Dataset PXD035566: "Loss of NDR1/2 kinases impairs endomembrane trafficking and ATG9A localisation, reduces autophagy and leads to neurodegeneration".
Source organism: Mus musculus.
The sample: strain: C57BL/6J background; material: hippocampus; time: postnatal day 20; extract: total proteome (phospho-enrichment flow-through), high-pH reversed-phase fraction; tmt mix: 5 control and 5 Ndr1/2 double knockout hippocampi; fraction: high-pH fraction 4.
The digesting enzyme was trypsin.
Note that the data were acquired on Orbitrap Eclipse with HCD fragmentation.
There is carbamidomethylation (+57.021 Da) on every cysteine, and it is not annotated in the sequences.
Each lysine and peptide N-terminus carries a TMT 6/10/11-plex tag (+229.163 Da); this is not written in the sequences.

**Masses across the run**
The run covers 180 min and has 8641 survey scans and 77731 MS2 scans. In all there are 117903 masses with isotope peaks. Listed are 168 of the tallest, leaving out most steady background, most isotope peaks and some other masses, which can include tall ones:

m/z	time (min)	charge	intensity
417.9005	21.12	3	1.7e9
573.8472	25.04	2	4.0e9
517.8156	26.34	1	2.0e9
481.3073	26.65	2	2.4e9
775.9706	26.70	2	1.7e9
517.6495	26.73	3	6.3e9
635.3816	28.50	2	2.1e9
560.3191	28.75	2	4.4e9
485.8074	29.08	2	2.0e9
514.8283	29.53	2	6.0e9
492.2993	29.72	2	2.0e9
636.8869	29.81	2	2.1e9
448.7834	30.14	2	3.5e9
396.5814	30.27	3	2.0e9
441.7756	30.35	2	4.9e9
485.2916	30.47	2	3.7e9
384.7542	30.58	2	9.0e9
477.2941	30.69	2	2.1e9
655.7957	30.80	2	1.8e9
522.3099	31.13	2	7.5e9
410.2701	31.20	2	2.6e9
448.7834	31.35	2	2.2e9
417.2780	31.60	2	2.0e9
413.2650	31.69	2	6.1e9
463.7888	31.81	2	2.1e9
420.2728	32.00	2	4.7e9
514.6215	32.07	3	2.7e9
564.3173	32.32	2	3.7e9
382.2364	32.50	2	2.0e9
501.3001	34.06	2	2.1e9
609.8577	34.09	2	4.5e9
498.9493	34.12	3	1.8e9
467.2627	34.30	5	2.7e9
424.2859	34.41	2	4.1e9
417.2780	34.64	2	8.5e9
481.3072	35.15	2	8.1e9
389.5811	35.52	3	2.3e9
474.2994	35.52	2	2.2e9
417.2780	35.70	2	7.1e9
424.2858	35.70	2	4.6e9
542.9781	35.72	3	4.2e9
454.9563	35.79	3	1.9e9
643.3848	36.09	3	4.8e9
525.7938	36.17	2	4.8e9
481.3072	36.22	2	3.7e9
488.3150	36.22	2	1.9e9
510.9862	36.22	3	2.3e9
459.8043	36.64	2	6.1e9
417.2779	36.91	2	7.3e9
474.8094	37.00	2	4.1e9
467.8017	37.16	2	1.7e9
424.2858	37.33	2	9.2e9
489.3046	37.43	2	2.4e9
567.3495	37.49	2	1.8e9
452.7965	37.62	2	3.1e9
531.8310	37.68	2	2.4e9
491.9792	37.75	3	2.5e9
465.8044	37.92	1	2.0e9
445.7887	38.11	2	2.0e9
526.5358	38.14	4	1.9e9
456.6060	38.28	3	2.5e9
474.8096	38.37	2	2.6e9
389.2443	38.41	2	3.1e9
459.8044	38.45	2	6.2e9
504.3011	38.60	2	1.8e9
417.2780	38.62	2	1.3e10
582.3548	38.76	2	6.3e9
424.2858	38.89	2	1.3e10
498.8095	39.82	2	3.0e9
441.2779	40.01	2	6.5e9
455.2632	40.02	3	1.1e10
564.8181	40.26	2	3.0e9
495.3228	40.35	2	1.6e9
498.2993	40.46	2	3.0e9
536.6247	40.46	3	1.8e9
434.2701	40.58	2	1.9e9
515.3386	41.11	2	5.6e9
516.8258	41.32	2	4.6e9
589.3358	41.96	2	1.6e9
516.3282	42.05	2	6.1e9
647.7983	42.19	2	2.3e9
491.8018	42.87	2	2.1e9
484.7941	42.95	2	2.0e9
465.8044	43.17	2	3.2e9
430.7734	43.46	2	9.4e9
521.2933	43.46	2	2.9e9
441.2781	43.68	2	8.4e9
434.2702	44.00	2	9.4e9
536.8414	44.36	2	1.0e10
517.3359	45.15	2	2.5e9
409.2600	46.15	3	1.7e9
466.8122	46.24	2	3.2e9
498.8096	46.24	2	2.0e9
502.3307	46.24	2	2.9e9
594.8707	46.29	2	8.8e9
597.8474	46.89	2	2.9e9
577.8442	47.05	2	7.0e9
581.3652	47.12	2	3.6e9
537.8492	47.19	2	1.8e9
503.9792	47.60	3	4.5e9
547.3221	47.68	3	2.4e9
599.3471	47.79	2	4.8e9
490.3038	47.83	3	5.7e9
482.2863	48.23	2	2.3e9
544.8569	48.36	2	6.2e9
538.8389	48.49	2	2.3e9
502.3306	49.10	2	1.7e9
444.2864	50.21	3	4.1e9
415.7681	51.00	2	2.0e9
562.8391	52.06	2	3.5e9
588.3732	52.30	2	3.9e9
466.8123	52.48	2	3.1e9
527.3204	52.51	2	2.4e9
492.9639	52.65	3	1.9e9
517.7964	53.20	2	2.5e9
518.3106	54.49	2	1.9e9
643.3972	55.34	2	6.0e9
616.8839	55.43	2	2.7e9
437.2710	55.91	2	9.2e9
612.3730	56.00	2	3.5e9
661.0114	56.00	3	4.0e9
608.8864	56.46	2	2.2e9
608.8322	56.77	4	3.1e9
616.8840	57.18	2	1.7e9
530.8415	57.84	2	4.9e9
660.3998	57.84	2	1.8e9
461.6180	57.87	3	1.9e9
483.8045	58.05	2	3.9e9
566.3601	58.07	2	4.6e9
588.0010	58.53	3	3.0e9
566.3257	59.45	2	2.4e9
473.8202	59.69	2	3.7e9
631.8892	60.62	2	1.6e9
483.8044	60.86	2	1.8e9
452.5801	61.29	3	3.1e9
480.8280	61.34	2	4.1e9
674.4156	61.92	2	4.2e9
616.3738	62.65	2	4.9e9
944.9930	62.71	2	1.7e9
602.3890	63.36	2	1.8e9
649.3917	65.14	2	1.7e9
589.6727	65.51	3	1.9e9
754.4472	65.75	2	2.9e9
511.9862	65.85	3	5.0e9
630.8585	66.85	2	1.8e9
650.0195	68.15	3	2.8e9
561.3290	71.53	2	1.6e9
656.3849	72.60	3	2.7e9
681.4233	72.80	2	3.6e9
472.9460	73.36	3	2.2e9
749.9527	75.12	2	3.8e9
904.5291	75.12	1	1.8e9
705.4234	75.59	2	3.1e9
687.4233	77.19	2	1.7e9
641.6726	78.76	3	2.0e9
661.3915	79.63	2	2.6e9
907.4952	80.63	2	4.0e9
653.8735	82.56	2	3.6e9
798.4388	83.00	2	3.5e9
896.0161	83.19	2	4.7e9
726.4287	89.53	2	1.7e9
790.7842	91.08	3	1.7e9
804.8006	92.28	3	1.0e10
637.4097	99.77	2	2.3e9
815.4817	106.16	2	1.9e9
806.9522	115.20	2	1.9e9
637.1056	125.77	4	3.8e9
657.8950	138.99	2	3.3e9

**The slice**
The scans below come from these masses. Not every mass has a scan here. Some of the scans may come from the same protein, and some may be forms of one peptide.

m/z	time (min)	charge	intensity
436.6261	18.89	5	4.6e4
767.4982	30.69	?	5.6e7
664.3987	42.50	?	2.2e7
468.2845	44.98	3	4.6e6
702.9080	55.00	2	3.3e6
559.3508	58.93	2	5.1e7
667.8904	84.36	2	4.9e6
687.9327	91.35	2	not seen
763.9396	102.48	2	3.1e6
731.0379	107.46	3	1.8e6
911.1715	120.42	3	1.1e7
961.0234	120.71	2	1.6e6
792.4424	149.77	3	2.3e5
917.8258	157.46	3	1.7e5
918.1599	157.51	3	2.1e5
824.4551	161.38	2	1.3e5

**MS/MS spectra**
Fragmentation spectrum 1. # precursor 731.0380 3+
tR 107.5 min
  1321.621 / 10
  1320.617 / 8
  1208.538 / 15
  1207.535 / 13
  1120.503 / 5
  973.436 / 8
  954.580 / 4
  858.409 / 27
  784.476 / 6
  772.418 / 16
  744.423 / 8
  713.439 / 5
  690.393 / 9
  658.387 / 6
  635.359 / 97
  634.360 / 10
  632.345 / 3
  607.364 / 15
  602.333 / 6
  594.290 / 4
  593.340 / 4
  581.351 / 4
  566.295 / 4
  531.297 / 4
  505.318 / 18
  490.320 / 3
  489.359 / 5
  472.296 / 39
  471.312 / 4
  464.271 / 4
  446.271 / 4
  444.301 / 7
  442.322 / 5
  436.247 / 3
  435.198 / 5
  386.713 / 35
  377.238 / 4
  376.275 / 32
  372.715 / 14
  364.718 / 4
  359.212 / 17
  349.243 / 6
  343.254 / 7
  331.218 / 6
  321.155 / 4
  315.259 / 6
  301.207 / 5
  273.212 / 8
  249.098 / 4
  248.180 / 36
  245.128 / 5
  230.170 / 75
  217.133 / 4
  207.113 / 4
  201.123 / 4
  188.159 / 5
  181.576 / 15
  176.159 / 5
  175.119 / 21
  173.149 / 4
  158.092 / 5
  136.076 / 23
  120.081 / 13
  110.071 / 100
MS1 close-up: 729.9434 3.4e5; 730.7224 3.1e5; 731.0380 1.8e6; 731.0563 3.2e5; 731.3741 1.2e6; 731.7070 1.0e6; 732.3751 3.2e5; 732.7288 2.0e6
Matches:
* ELYHVISFDGSYVNYR | 0.99
Ion assignments: 110.071 = immonium H, 120.081 = immonium F, 136.076 = immonium Y, 158.092 = y1-NH3, 175.119 = y1, 201.123 = internal IS, 230.170 = intact tag, 321.155 = y2-NH3, 331.218 = a1, 359.212 = b1, 386.713 = b4 2+, 435.198 = y3-NH3, 436.247 = b5 2+, 444.301 = a2, 472.296 = b2, 607.364 = a3, 635.359 = b3, 744.423 = a4, 772.418 = b4, 858.409 = y7, 973.436 = y8, 1120.503 = y9, 1207.535 = y10, 1208.538 = y10 iso1, 1320.617 = y11, 1321.621 = y11 iso1

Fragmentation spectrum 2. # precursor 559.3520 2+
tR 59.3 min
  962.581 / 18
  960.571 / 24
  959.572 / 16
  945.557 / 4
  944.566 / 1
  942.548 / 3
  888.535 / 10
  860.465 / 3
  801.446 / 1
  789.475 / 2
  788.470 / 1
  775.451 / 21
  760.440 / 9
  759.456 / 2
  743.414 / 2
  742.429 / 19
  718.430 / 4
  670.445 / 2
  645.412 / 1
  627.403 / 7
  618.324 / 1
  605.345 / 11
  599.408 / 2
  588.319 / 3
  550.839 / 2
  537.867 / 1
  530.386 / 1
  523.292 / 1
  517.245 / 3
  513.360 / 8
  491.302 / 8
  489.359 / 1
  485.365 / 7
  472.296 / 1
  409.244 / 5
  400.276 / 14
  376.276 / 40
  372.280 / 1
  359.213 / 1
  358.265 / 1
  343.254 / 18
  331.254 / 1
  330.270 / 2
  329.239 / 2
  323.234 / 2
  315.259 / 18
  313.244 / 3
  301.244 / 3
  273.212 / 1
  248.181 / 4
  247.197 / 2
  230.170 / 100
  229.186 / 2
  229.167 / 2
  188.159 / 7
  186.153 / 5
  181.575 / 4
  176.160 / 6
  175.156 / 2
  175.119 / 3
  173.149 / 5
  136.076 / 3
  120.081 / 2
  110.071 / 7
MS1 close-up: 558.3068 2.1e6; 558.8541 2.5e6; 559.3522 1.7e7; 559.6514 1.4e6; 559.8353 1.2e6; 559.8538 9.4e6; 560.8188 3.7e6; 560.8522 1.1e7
Matches: unidentified

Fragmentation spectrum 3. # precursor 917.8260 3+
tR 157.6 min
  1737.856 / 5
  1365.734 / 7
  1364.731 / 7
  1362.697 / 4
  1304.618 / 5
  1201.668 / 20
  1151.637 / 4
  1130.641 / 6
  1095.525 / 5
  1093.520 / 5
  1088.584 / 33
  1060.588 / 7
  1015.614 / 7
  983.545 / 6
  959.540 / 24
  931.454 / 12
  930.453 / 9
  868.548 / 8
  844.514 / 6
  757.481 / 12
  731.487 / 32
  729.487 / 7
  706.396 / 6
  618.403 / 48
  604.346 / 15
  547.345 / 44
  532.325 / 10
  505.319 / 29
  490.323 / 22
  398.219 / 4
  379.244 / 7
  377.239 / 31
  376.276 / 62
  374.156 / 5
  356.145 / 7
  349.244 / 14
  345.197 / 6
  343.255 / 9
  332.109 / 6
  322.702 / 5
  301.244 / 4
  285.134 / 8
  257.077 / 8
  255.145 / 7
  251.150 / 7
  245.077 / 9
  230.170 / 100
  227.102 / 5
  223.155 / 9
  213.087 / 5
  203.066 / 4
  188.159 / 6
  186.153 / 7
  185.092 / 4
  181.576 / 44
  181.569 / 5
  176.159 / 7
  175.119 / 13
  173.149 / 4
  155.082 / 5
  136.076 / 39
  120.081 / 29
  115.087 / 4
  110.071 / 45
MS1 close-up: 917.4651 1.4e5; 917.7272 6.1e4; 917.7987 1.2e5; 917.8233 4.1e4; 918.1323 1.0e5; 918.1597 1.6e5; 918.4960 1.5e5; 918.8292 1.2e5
Matches:
* FLGPLSDELYQEDFHLLEK | 0.99
Ion assignments: 110.071 = immonium H, 120.081 = immonium F, 136.076 = immonium Y, 155.082 = internal GP, 203.066 = internal SD, 223.155 = internal HL-CO, 230.170 = intact tag, 245.077 = internal DE, 251.150 = internal HL, 285.134 = internal FH, 332.109 = internal SDE, 349.244 = a1, 376.276 = y1, 377.239 = b1, 398.219 = internal FHL, 490.323 = b2, 505.319 = y2, 547.345 = b3, 618.403 = y3, 729.487 = a5, 731.487 = y4, 757.481 = b5, 844.514 = b6, 868.548 = y5, 959.540 = b7, 1015.614 = y6, 1060.588 = a8, 1088.584 = b8, 1130.641 = y7, 1201.668 = b9, 1364.731 = b10, 1365.734 = b10 iso1

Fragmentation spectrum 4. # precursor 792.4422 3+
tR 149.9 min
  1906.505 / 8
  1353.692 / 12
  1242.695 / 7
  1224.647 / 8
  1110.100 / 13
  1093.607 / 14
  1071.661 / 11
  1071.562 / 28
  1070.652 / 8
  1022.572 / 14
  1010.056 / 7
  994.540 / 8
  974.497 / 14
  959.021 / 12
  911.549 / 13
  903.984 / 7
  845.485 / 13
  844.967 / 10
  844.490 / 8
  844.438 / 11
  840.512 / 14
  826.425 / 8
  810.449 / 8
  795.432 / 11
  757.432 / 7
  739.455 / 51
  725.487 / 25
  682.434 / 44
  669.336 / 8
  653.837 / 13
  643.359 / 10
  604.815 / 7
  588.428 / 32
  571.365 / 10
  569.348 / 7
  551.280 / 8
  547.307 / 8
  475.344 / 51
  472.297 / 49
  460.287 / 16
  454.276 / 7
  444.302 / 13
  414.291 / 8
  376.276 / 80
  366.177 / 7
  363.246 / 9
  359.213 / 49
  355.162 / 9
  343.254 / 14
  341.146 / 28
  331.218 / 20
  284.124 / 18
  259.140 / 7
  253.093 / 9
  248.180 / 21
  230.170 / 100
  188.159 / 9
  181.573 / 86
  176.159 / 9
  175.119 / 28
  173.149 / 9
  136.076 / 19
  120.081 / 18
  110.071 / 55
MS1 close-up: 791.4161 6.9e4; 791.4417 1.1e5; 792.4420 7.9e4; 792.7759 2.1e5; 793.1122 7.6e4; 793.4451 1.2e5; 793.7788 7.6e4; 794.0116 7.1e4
Matches:
* ELVGEYGRGDLIGVVEALTR | 0.90
Ion assignments: 136.076 = immonium Y, 175.119 = y1, 230.170 = intact tag, 259.140 = y2-NH3, 331.218 = a1, 359.213 = b1, 444.302 = a2, 460.287 = y4, 472.297 = b2, 571.365 = b3, 757.432 = b5, 844.490 = y8, 1070.652 = y10, 1071.661 = y10 iso1, 1242.695 = y12
Apparently also in the isolation window: ELPLGPADAMELADHLVK/3 at m/z 793.11, with 376.276 = y1, 475.344 = y2, 569.348 = b3, 588.428 = y3, 682.434 = b4, 725.487 = y4, 739.455 = b5, 840.512 = y5, 911.549 = y6, 1022.572 = b8, 1093.607 = b9, 1224.647 = b10, 1353.692 = b11

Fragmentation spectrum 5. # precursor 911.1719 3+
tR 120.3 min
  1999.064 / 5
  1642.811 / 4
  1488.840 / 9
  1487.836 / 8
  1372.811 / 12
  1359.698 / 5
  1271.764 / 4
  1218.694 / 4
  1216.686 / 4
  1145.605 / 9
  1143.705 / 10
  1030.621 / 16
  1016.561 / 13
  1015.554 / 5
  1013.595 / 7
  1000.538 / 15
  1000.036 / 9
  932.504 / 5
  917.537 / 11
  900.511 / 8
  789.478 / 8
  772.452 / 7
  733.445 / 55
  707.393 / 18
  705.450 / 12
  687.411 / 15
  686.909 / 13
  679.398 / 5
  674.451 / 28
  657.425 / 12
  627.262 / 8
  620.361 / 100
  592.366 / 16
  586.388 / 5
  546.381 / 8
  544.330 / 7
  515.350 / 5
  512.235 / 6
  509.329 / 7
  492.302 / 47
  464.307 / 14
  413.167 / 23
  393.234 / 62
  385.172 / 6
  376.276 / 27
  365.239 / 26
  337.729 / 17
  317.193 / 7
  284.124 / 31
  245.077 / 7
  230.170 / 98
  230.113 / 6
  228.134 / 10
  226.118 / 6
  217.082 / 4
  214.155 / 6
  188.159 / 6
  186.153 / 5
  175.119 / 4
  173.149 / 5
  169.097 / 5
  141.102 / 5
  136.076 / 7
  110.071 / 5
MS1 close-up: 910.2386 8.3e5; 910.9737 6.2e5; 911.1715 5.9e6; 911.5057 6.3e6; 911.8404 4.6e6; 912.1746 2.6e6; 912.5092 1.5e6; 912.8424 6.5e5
Matches:
* YVQLPADEVDTQLLQDAARK | 0.99
Ion assignments: 136.076 = immonium Y, 141.102 = internal PA-CO, 169.097 = internal PA, 217.082 = internal DT, 228.134 = internal VQ, 230.113 = internal TQ, 230.170 = intact tag, 245.077 = internal DE, 284.124 = internal PAD, 337.729 = y4 2+, 365.239 = a1, 376.276 = y1, 393.234 = b1, 413.167 = internal PADE, 464.307 = a2, 492.302 = b2, 512.235 = internal PADEV, 515.350 = y2-NH3, 586.388 = y3-NH3, 592.366 = a3, 620.361 = b3, 627.262 = internal PADEVD, 657.425 = y4-NH3, 674.451 = y4, 686.909 = y10 2+, 687.411 = y10 2+ iso1, 705.450 = a4, 733.445 = b4, 772.452 = y5-NH3, 789.478 = y5, 900.511 = y6-NH3, 917.537 = y6, 1000.036 = y16 2+, 1000.538 = y16 2+ iso1, 1013.595 = y7-NH3, 1016.561 = b7, 1030.621 = y7, 1143.705 = y8, 1145.605 = b8, 1271.764 = y9, 1359.698 = b10, 1372.811 = y10, 1487.836 = y11, 1488.840 = y11 iso1, 1999.064 = y16

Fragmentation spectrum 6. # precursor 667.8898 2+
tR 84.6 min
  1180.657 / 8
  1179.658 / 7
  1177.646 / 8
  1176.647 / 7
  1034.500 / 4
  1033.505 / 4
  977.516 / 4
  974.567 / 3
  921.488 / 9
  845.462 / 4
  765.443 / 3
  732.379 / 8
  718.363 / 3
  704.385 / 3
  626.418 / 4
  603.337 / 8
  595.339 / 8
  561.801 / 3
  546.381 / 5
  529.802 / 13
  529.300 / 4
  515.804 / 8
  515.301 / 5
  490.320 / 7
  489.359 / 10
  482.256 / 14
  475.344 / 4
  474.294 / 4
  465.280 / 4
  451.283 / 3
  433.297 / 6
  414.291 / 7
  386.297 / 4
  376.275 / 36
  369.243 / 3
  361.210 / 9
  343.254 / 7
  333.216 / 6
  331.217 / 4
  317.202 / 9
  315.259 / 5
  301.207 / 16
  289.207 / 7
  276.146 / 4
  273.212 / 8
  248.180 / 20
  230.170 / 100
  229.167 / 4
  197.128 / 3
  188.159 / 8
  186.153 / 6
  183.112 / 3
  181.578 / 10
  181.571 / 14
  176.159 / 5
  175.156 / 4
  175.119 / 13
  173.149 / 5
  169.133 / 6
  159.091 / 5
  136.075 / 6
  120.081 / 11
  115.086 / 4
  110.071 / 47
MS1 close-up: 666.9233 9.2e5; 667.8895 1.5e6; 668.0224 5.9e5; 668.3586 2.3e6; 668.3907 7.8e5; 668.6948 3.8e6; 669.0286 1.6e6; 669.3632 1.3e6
Matches:
* MLEELNK | 0.90
Ion assignments: 230.170 = intact tag, 333.216 = a1, 361.210 = b1, 376.275 = y1, 474.294 = b2, 490.320 = y2, 603.337 = b3, 704.385 = a4, 732.379 = b4, 845.462 = b5, 974.567 = y6

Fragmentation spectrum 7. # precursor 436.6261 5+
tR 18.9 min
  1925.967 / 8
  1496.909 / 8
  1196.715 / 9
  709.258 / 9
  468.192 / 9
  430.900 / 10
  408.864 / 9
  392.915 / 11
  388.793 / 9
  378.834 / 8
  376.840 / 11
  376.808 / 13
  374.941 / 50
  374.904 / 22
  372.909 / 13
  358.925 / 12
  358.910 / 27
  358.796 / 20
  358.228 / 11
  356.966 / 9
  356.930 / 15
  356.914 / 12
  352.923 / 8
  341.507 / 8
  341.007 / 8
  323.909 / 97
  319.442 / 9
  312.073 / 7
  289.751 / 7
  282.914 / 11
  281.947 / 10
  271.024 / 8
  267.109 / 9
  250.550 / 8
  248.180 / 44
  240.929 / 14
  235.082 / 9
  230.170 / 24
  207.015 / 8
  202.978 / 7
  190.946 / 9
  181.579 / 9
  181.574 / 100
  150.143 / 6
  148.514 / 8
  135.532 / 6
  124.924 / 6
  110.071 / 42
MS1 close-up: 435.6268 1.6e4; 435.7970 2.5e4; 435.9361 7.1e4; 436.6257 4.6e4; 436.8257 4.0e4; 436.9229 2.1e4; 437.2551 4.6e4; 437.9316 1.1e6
Matches: none found

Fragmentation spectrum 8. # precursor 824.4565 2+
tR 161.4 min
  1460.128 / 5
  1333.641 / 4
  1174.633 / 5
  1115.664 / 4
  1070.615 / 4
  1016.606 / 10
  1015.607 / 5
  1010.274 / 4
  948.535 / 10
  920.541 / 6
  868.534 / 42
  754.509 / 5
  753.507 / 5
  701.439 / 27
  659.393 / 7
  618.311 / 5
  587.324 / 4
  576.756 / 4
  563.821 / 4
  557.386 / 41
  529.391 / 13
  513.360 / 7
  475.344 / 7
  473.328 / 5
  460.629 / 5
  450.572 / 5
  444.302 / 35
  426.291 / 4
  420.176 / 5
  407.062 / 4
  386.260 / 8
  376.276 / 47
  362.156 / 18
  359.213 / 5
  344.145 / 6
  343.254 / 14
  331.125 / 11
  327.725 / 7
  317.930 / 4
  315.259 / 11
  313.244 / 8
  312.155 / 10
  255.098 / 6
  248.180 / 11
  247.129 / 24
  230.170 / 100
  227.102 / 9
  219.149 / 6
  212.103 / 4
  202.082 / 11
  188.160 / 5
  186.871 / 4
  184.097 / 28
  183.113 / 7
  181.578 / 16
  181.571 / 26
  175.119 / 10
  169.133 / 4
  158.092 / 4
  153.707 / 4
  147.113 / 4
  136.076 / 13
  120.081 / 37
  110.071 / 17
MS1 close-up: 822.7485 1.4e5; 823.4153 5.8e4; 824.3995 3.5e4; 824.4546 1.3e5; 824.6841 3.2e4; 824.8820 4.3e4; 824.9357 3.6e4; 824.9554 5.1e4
Matches: unidentified

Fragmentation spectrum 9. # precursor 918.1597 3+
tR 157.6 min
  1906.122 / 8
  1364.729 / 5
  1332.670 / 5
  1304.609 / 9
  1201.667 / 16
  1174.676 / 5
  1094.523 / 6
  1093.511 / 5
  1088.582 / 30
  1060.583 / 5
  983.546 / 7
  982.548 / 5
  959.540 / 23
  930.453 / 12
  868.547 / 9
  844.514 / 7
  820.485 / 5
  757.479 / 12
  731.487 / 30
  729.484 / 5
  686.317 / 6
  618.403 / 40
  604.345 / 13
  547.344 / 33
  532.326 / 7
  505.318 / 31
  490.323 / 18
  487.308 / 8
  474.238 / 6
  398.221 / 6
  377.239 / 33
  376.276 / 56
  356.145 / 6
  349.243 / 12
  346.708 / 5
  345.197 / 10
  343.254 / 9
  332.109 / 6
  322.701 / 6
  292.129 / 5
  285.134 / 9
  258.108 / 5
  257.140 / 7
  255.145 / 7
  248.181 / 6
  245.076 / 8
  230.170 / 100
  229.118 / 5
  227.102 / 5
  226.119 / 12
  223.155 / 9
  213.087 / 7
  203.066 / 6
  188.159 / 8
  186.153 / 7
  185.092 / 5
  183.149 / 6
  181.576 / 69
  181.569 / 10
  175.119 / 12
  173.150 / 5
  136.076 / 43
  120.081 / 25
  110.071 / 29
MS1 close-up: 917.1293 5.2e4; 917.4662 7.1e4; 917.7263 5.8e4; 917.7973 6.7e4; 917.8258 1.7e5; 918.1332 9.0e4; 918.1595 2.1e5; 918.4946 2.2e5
Matches:
* FLGPLSDELYQEDFHLLEK at M+1 | 0.99
Ion assignments: 110.071 = immonium H, 120.081 = immonium F, 136.076 = immonium Y, 203.066 = internal SD, 230.170 = intact tag, 245.076 = internal DE, 257.140 = internal FH-CO, 258.108 = internal QE, 285.134 = internal FH, 292.129 = internal YQ, 332.109 = internal SDE, 349.243 = a1, 376.276 = y1, 377.239 = b1, 398.221 = internal FHL, 487.308 = y2-H2O, 490.323 = b2, 505.318 = y2, 547.344 = b3, 618.403 = y3, 729.484 = a5, 731.487 = y4, 757.479 = b5, 844.514 = b6, 868.547 = y5, 959.540 = b7, 1060.583 = a8, 1088.582 = b8, 1201.667 = b9, 1364.729 = b10

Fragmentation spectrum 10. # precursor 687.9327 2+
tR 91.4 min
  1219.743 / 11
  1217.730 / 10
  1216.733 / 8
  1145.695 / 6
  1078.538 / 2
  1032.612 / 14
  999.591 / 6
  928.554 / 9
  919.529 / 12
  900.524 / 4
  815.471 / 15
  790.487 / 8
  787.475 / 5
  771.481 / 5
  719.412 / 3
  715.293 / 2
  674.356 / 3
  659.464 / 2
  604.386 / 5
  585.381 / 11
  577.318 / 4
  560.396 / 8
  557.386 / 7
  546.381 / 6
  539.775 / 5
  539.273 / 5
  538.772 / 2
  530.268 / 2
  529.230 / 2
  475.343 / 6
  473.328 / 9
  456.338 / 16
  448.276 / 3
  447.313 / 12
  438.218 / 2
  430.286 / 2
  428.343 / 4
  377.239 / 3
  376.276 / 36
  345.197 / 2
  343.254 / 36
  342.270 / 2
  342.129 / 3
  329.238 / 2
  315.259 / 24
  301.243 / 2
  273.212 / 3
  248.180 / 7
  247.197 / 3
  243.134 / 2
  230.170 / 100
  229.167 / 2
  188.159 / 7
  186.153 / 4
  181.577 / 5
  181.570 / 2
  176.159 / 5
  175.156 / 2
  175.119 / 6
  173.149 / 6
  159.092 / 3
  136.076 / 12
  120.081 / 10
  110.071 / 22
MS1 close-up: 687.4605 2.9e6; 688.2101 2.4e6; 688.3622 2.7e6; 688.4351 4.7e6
Matches:
* ILTVDEVK | 0.98
Ion assignments: 230.170 = intact tag, 315.259 = a1, 343.254 = b1, 376.276 = y1, 428.343 = a2, 456.338 = b2, 475.343 = y2, 557.386 = b3, 604.386 = y3, 719.412 = y4, 771.481 = b5, 900.524 = b6, 919.529 = y6, 999.591 = b7, 1032.612 = y7
Apparently also in the isolation window: LIETELAK/2 at m/z 687.93, with 447.313 = y2, 560.396 = y3, 585.381 = b3, 790.487 = y5, 815.471 = b5, 928.554 = b6

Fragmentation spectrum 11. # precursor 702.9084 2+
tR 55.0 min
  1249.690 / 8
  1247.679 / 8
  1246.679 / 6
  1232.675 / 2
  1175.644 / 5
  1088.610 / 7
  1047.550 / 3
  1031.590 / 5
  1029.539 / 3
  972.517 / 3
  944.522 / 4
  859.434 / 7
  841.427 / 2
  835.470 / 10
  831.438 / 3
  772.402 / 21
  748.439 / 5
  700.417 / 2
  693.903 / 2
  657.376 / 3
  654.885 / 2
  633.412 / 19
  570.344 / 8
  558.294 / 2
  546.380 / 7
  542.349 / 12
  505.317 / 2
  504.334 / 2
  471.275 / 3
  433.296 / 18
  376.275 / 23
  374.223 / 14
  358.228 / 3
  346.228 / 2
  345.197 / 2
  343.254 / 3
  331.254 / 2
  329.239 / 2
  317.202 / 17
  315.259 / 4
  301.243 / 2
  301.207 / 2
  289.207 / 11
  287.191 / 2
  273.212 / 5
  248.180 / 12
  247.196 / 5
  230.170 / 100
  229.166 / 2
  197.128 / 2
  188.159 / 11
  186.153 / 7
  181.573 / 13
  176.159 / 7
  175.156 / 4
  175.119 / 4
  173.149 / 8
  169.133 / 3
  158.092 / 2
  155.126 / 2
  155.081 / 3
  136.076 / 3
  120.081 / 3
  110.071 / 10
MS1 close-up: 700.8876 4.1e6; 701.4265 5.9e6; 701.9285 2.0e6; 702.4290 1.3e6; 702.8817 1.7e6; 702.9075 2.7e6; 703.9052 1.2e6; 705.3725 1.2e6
Matches:
* SGPVSDSLGK | 0.99
Ion assignments: 230.170 = intact tag, 289.207 = a1, 317.202 = b1, 346.228 = a2, 374.223 = b2, 376.275 = y1, 433.296 = y2, 471.275 = b3, 542.349 = a4, 546.380 = y3, 570.344 = b4, 633.412 = y4, 657.376 = b5, 693.903 = precursor-H2O 2+, 748.439 = y5, 772.402 = b6, 831.438 = a7, 835.470 = y6, 841.427 = b7-H2O, 859.434 = b7, 944.522 = a8, 972.517 = b8, 1029.539 = b9, 1031.590 = y8, 1088.610 = y9

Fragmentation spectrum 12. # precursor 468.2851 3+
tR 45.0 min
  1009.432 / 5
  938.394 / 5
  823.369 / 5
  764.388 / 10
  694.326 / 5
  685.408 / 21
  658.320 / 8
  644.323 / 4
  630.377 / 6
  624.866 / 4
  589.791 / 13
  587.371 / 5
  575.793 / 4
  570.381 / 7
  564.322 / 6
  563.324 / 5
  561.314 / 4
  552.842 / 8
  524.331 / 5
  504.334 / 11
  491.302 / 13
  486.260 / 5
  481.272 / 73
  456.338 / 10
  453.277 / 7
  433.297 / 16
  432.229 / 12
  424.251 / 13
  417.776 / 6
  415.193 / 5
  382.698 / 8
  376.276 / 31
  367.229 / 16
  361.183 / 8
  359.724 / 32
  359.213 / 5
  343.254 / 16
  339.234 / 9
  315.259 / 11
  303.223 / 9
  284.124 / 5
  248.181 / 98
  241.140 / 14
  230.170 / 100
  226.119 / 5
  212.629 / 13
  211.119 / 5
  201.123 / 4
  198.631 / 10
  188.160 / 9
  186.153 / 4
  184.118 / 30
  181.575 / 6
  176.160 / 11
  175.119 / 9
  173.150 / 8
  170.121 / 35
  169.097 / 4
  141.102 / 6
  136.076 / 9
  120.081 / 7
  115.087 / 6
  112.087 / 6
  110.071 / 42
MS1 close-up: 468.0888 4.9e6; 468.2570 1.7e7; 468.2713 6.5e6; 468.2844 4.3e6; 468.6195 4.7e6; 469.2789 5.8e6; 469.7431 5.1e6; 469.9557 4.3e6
Matches:
* ILNDARDK | 0.90
Ion assignments: 112.087 = immonium R-NH3, 230.170 = intact tag, 315.259 = a1, 343.254 = b1, 359.724 = y4 2+, 376.276 = y1, 456.338 = b2, 491.302 = y2, 570.381 = b3, 630.377 = y3-NH3, 685.408 = b4

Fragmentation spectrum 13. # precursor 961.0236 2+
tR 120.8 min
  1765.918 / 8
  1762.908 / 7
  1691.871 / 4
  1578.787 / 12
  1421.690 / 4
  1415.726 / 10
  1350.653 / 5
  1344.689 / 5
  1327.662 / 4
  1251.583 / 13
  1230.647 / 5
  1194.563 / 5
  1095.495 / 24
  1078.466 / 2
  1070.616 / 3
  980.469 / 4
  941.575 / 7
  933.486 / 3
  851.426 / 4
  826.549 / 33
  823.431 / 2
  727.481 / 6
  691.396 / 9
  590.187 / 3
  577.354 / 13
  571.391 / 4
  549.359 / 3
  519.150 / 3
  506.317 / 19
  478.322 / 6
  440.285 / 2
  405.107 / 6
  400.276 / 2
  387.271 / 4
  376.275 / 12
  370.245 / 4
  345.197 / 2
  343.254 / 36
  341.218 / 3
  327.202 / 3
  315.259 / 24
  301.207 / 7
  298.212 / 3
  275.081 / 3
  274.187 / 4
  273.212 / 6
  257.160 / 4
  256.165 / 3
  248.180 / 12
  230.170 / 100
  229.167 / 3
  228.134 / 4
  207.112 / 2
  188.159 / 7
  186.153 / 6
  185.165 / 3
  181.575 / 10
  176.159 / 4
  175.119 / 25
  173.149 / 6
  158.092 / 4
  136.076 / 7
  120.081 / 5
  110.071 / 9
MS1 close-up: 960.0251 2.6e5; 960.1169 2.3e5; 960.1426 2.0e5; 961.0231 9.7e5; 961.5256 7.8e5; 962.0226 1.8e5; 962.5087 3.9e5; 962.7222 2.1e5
Matches:
* LYANCEDVGVAILVR | 0.99
Ion assignments: 136.076 = immonium Y, 158.092 = y1-NH3, 175.119 = y1, 228.134 = internal GVA, 230.170 = intact tag, 256.165 = internal VGV, 257.160 = y2-NH3, 274.187 = y2, 275.081 = internal NC, 298.212 = internal AIL, 315.259 = a1, 327.202 = internal VGVA, 341.218 = internal GVAI, 343.254 = b1, 370.245 = y3-NH3, 387.271 = y3, 405.107 = internal CED, 478.322 = a2, 506.317 = b2, 519.150 = internal NCED, 549.359 = a3, 571.391 = y5, 577.354 = b3, 691.396 = b4, 727.481 = y7, 823.431 = a5, 826.549 = y8, 851.426 = b5, 941.575 = y9, 980.469 = b6, 1070.616 = y10, 1078.466 = b7-NH3, 1095.495 = b7, 1194.563 = b8, 1230.647 = y11, 1251.583 = b9, 1327.662 = y12-NH3, 1344.689 = y12, 1350.653 = b10, 1415.726 = y13, 1421.690 = b11, 1578.787 = y14

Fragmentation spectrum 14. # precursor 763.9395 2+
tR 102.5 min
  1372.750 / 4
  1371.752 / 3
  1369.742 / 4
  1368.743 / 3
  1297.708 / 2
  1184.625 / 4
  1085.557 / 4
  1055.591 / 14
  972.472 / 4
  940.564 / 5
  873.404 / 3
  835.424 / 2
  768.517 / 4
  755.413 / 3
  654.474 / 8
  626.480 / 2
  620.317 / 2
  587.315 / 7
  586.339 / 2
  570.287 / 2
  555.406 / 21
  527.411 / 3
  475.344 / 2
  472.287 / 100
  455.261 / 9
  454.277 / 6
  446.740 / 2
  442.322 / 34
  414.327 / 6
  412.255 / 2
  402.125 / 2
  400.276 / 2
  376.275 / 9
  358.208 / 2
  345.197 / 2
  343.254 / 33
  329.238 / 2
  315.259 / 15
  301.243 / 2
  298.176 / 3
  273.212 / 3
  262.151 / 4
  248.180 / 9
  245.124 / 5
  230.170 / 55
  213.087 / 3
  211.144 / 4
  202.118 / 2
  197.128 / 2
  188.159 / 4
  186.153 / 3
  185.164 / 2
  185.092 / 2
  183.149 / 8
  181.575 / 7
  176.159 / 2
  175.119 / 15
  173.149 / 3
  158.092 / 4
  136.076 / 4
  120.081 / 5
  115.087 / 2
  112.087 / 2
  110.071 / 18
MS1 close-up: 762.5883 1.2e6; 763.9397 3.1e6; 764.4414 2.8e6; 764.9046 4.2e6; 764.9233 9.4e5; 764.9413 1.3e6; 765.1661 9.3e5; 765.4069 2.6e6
Matches:
* LVIVNGDDPLSR | 0.99
Ion assignments: 112.087 = immonium R-NH3, 158.092 = y1-NH3, 175.119 = y1, 183.149 = internal PL-CO, 185.092 = internal DP-CO, 211.144 = internal PL, 213.087 = internal DP, 230.170 = intact tag, 245.124 = y2-NH3, 262.151 = y2, 298.176 = internal PLS, 315.259 = a1, 343.254 = b1, 358.208 = y3-NH3, 402.125 = internal NGDD, 414.327 = a2, 442.322 = b2, 454.277 = y4-H2O, 455.261 = y4-NH3, 472.287 = y4, 527.411 = a3, 555.406 = b3, 570.287 = y5-NH3, 587.315 = y5, 626.480 = a4, 654.474 = b4, 768.517 = b5, 873.404 = y8, 940.564 = b7, 972.472 = y9, 1055.591 = b8, 1085.557 = y10, 1184.625 = y11

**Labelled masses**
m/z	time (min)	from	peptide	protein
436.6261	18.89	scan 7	no label	-
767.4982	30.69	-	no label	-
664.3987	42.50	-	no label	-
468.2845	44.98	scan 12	ILNDARDK	Polr2a
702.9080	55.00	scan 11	SGPVSDSLGK	Dido1
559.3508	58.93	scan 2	no label	-
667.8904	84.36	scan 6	MLEELNK	Dido1
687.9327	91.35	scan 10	ILTVDEVK	Uggt2
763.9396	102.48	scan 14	LVIVNGDDPLSR	Polr2a
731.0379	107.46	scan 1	ELYHVISFDGSYVNYR	Polr2a
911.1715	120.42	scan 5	YVQLPADEVDTQLLQDAARK	Lsm2
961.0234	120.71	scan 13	LYANCEDVGVAILVR	Cygb
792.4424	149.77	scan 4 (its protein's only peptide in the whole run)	ELVGEYGRGDLIGVVEALTR	Pnpla6 (rests on one peptide)
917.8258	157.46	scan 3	FLGPLSDELYQEDFHLLEK	Uggt2
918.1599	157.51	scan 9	FLGPLSDELYQEDFHLLEK at M+1	Uggt2
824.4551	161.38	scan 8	no label	-

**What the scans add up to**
- Scans 1, 12 and 14: 3 peptides of DNA-directed RNA polymerase II subunit RPB1 (Polr2a, P08775). These scans cover residues 744-751, 1020-1031 and 1381-1396 of its 1970 residues.
- Scans 3, 9 and 10: 2 peptides of UDP-glucose:glycoprotein glucosyltransferase 1 (Uggt2, E9Q4X2). These scans cover residues 560-567 and 868-886 of its 1504 residues.
- Scans 6 and 11: 2 peptides of Death-inducer obliterator 1 (Dido1, Q8C9B9). These scans cover residues 121-130 and 1470-1476 of its 2256 residues.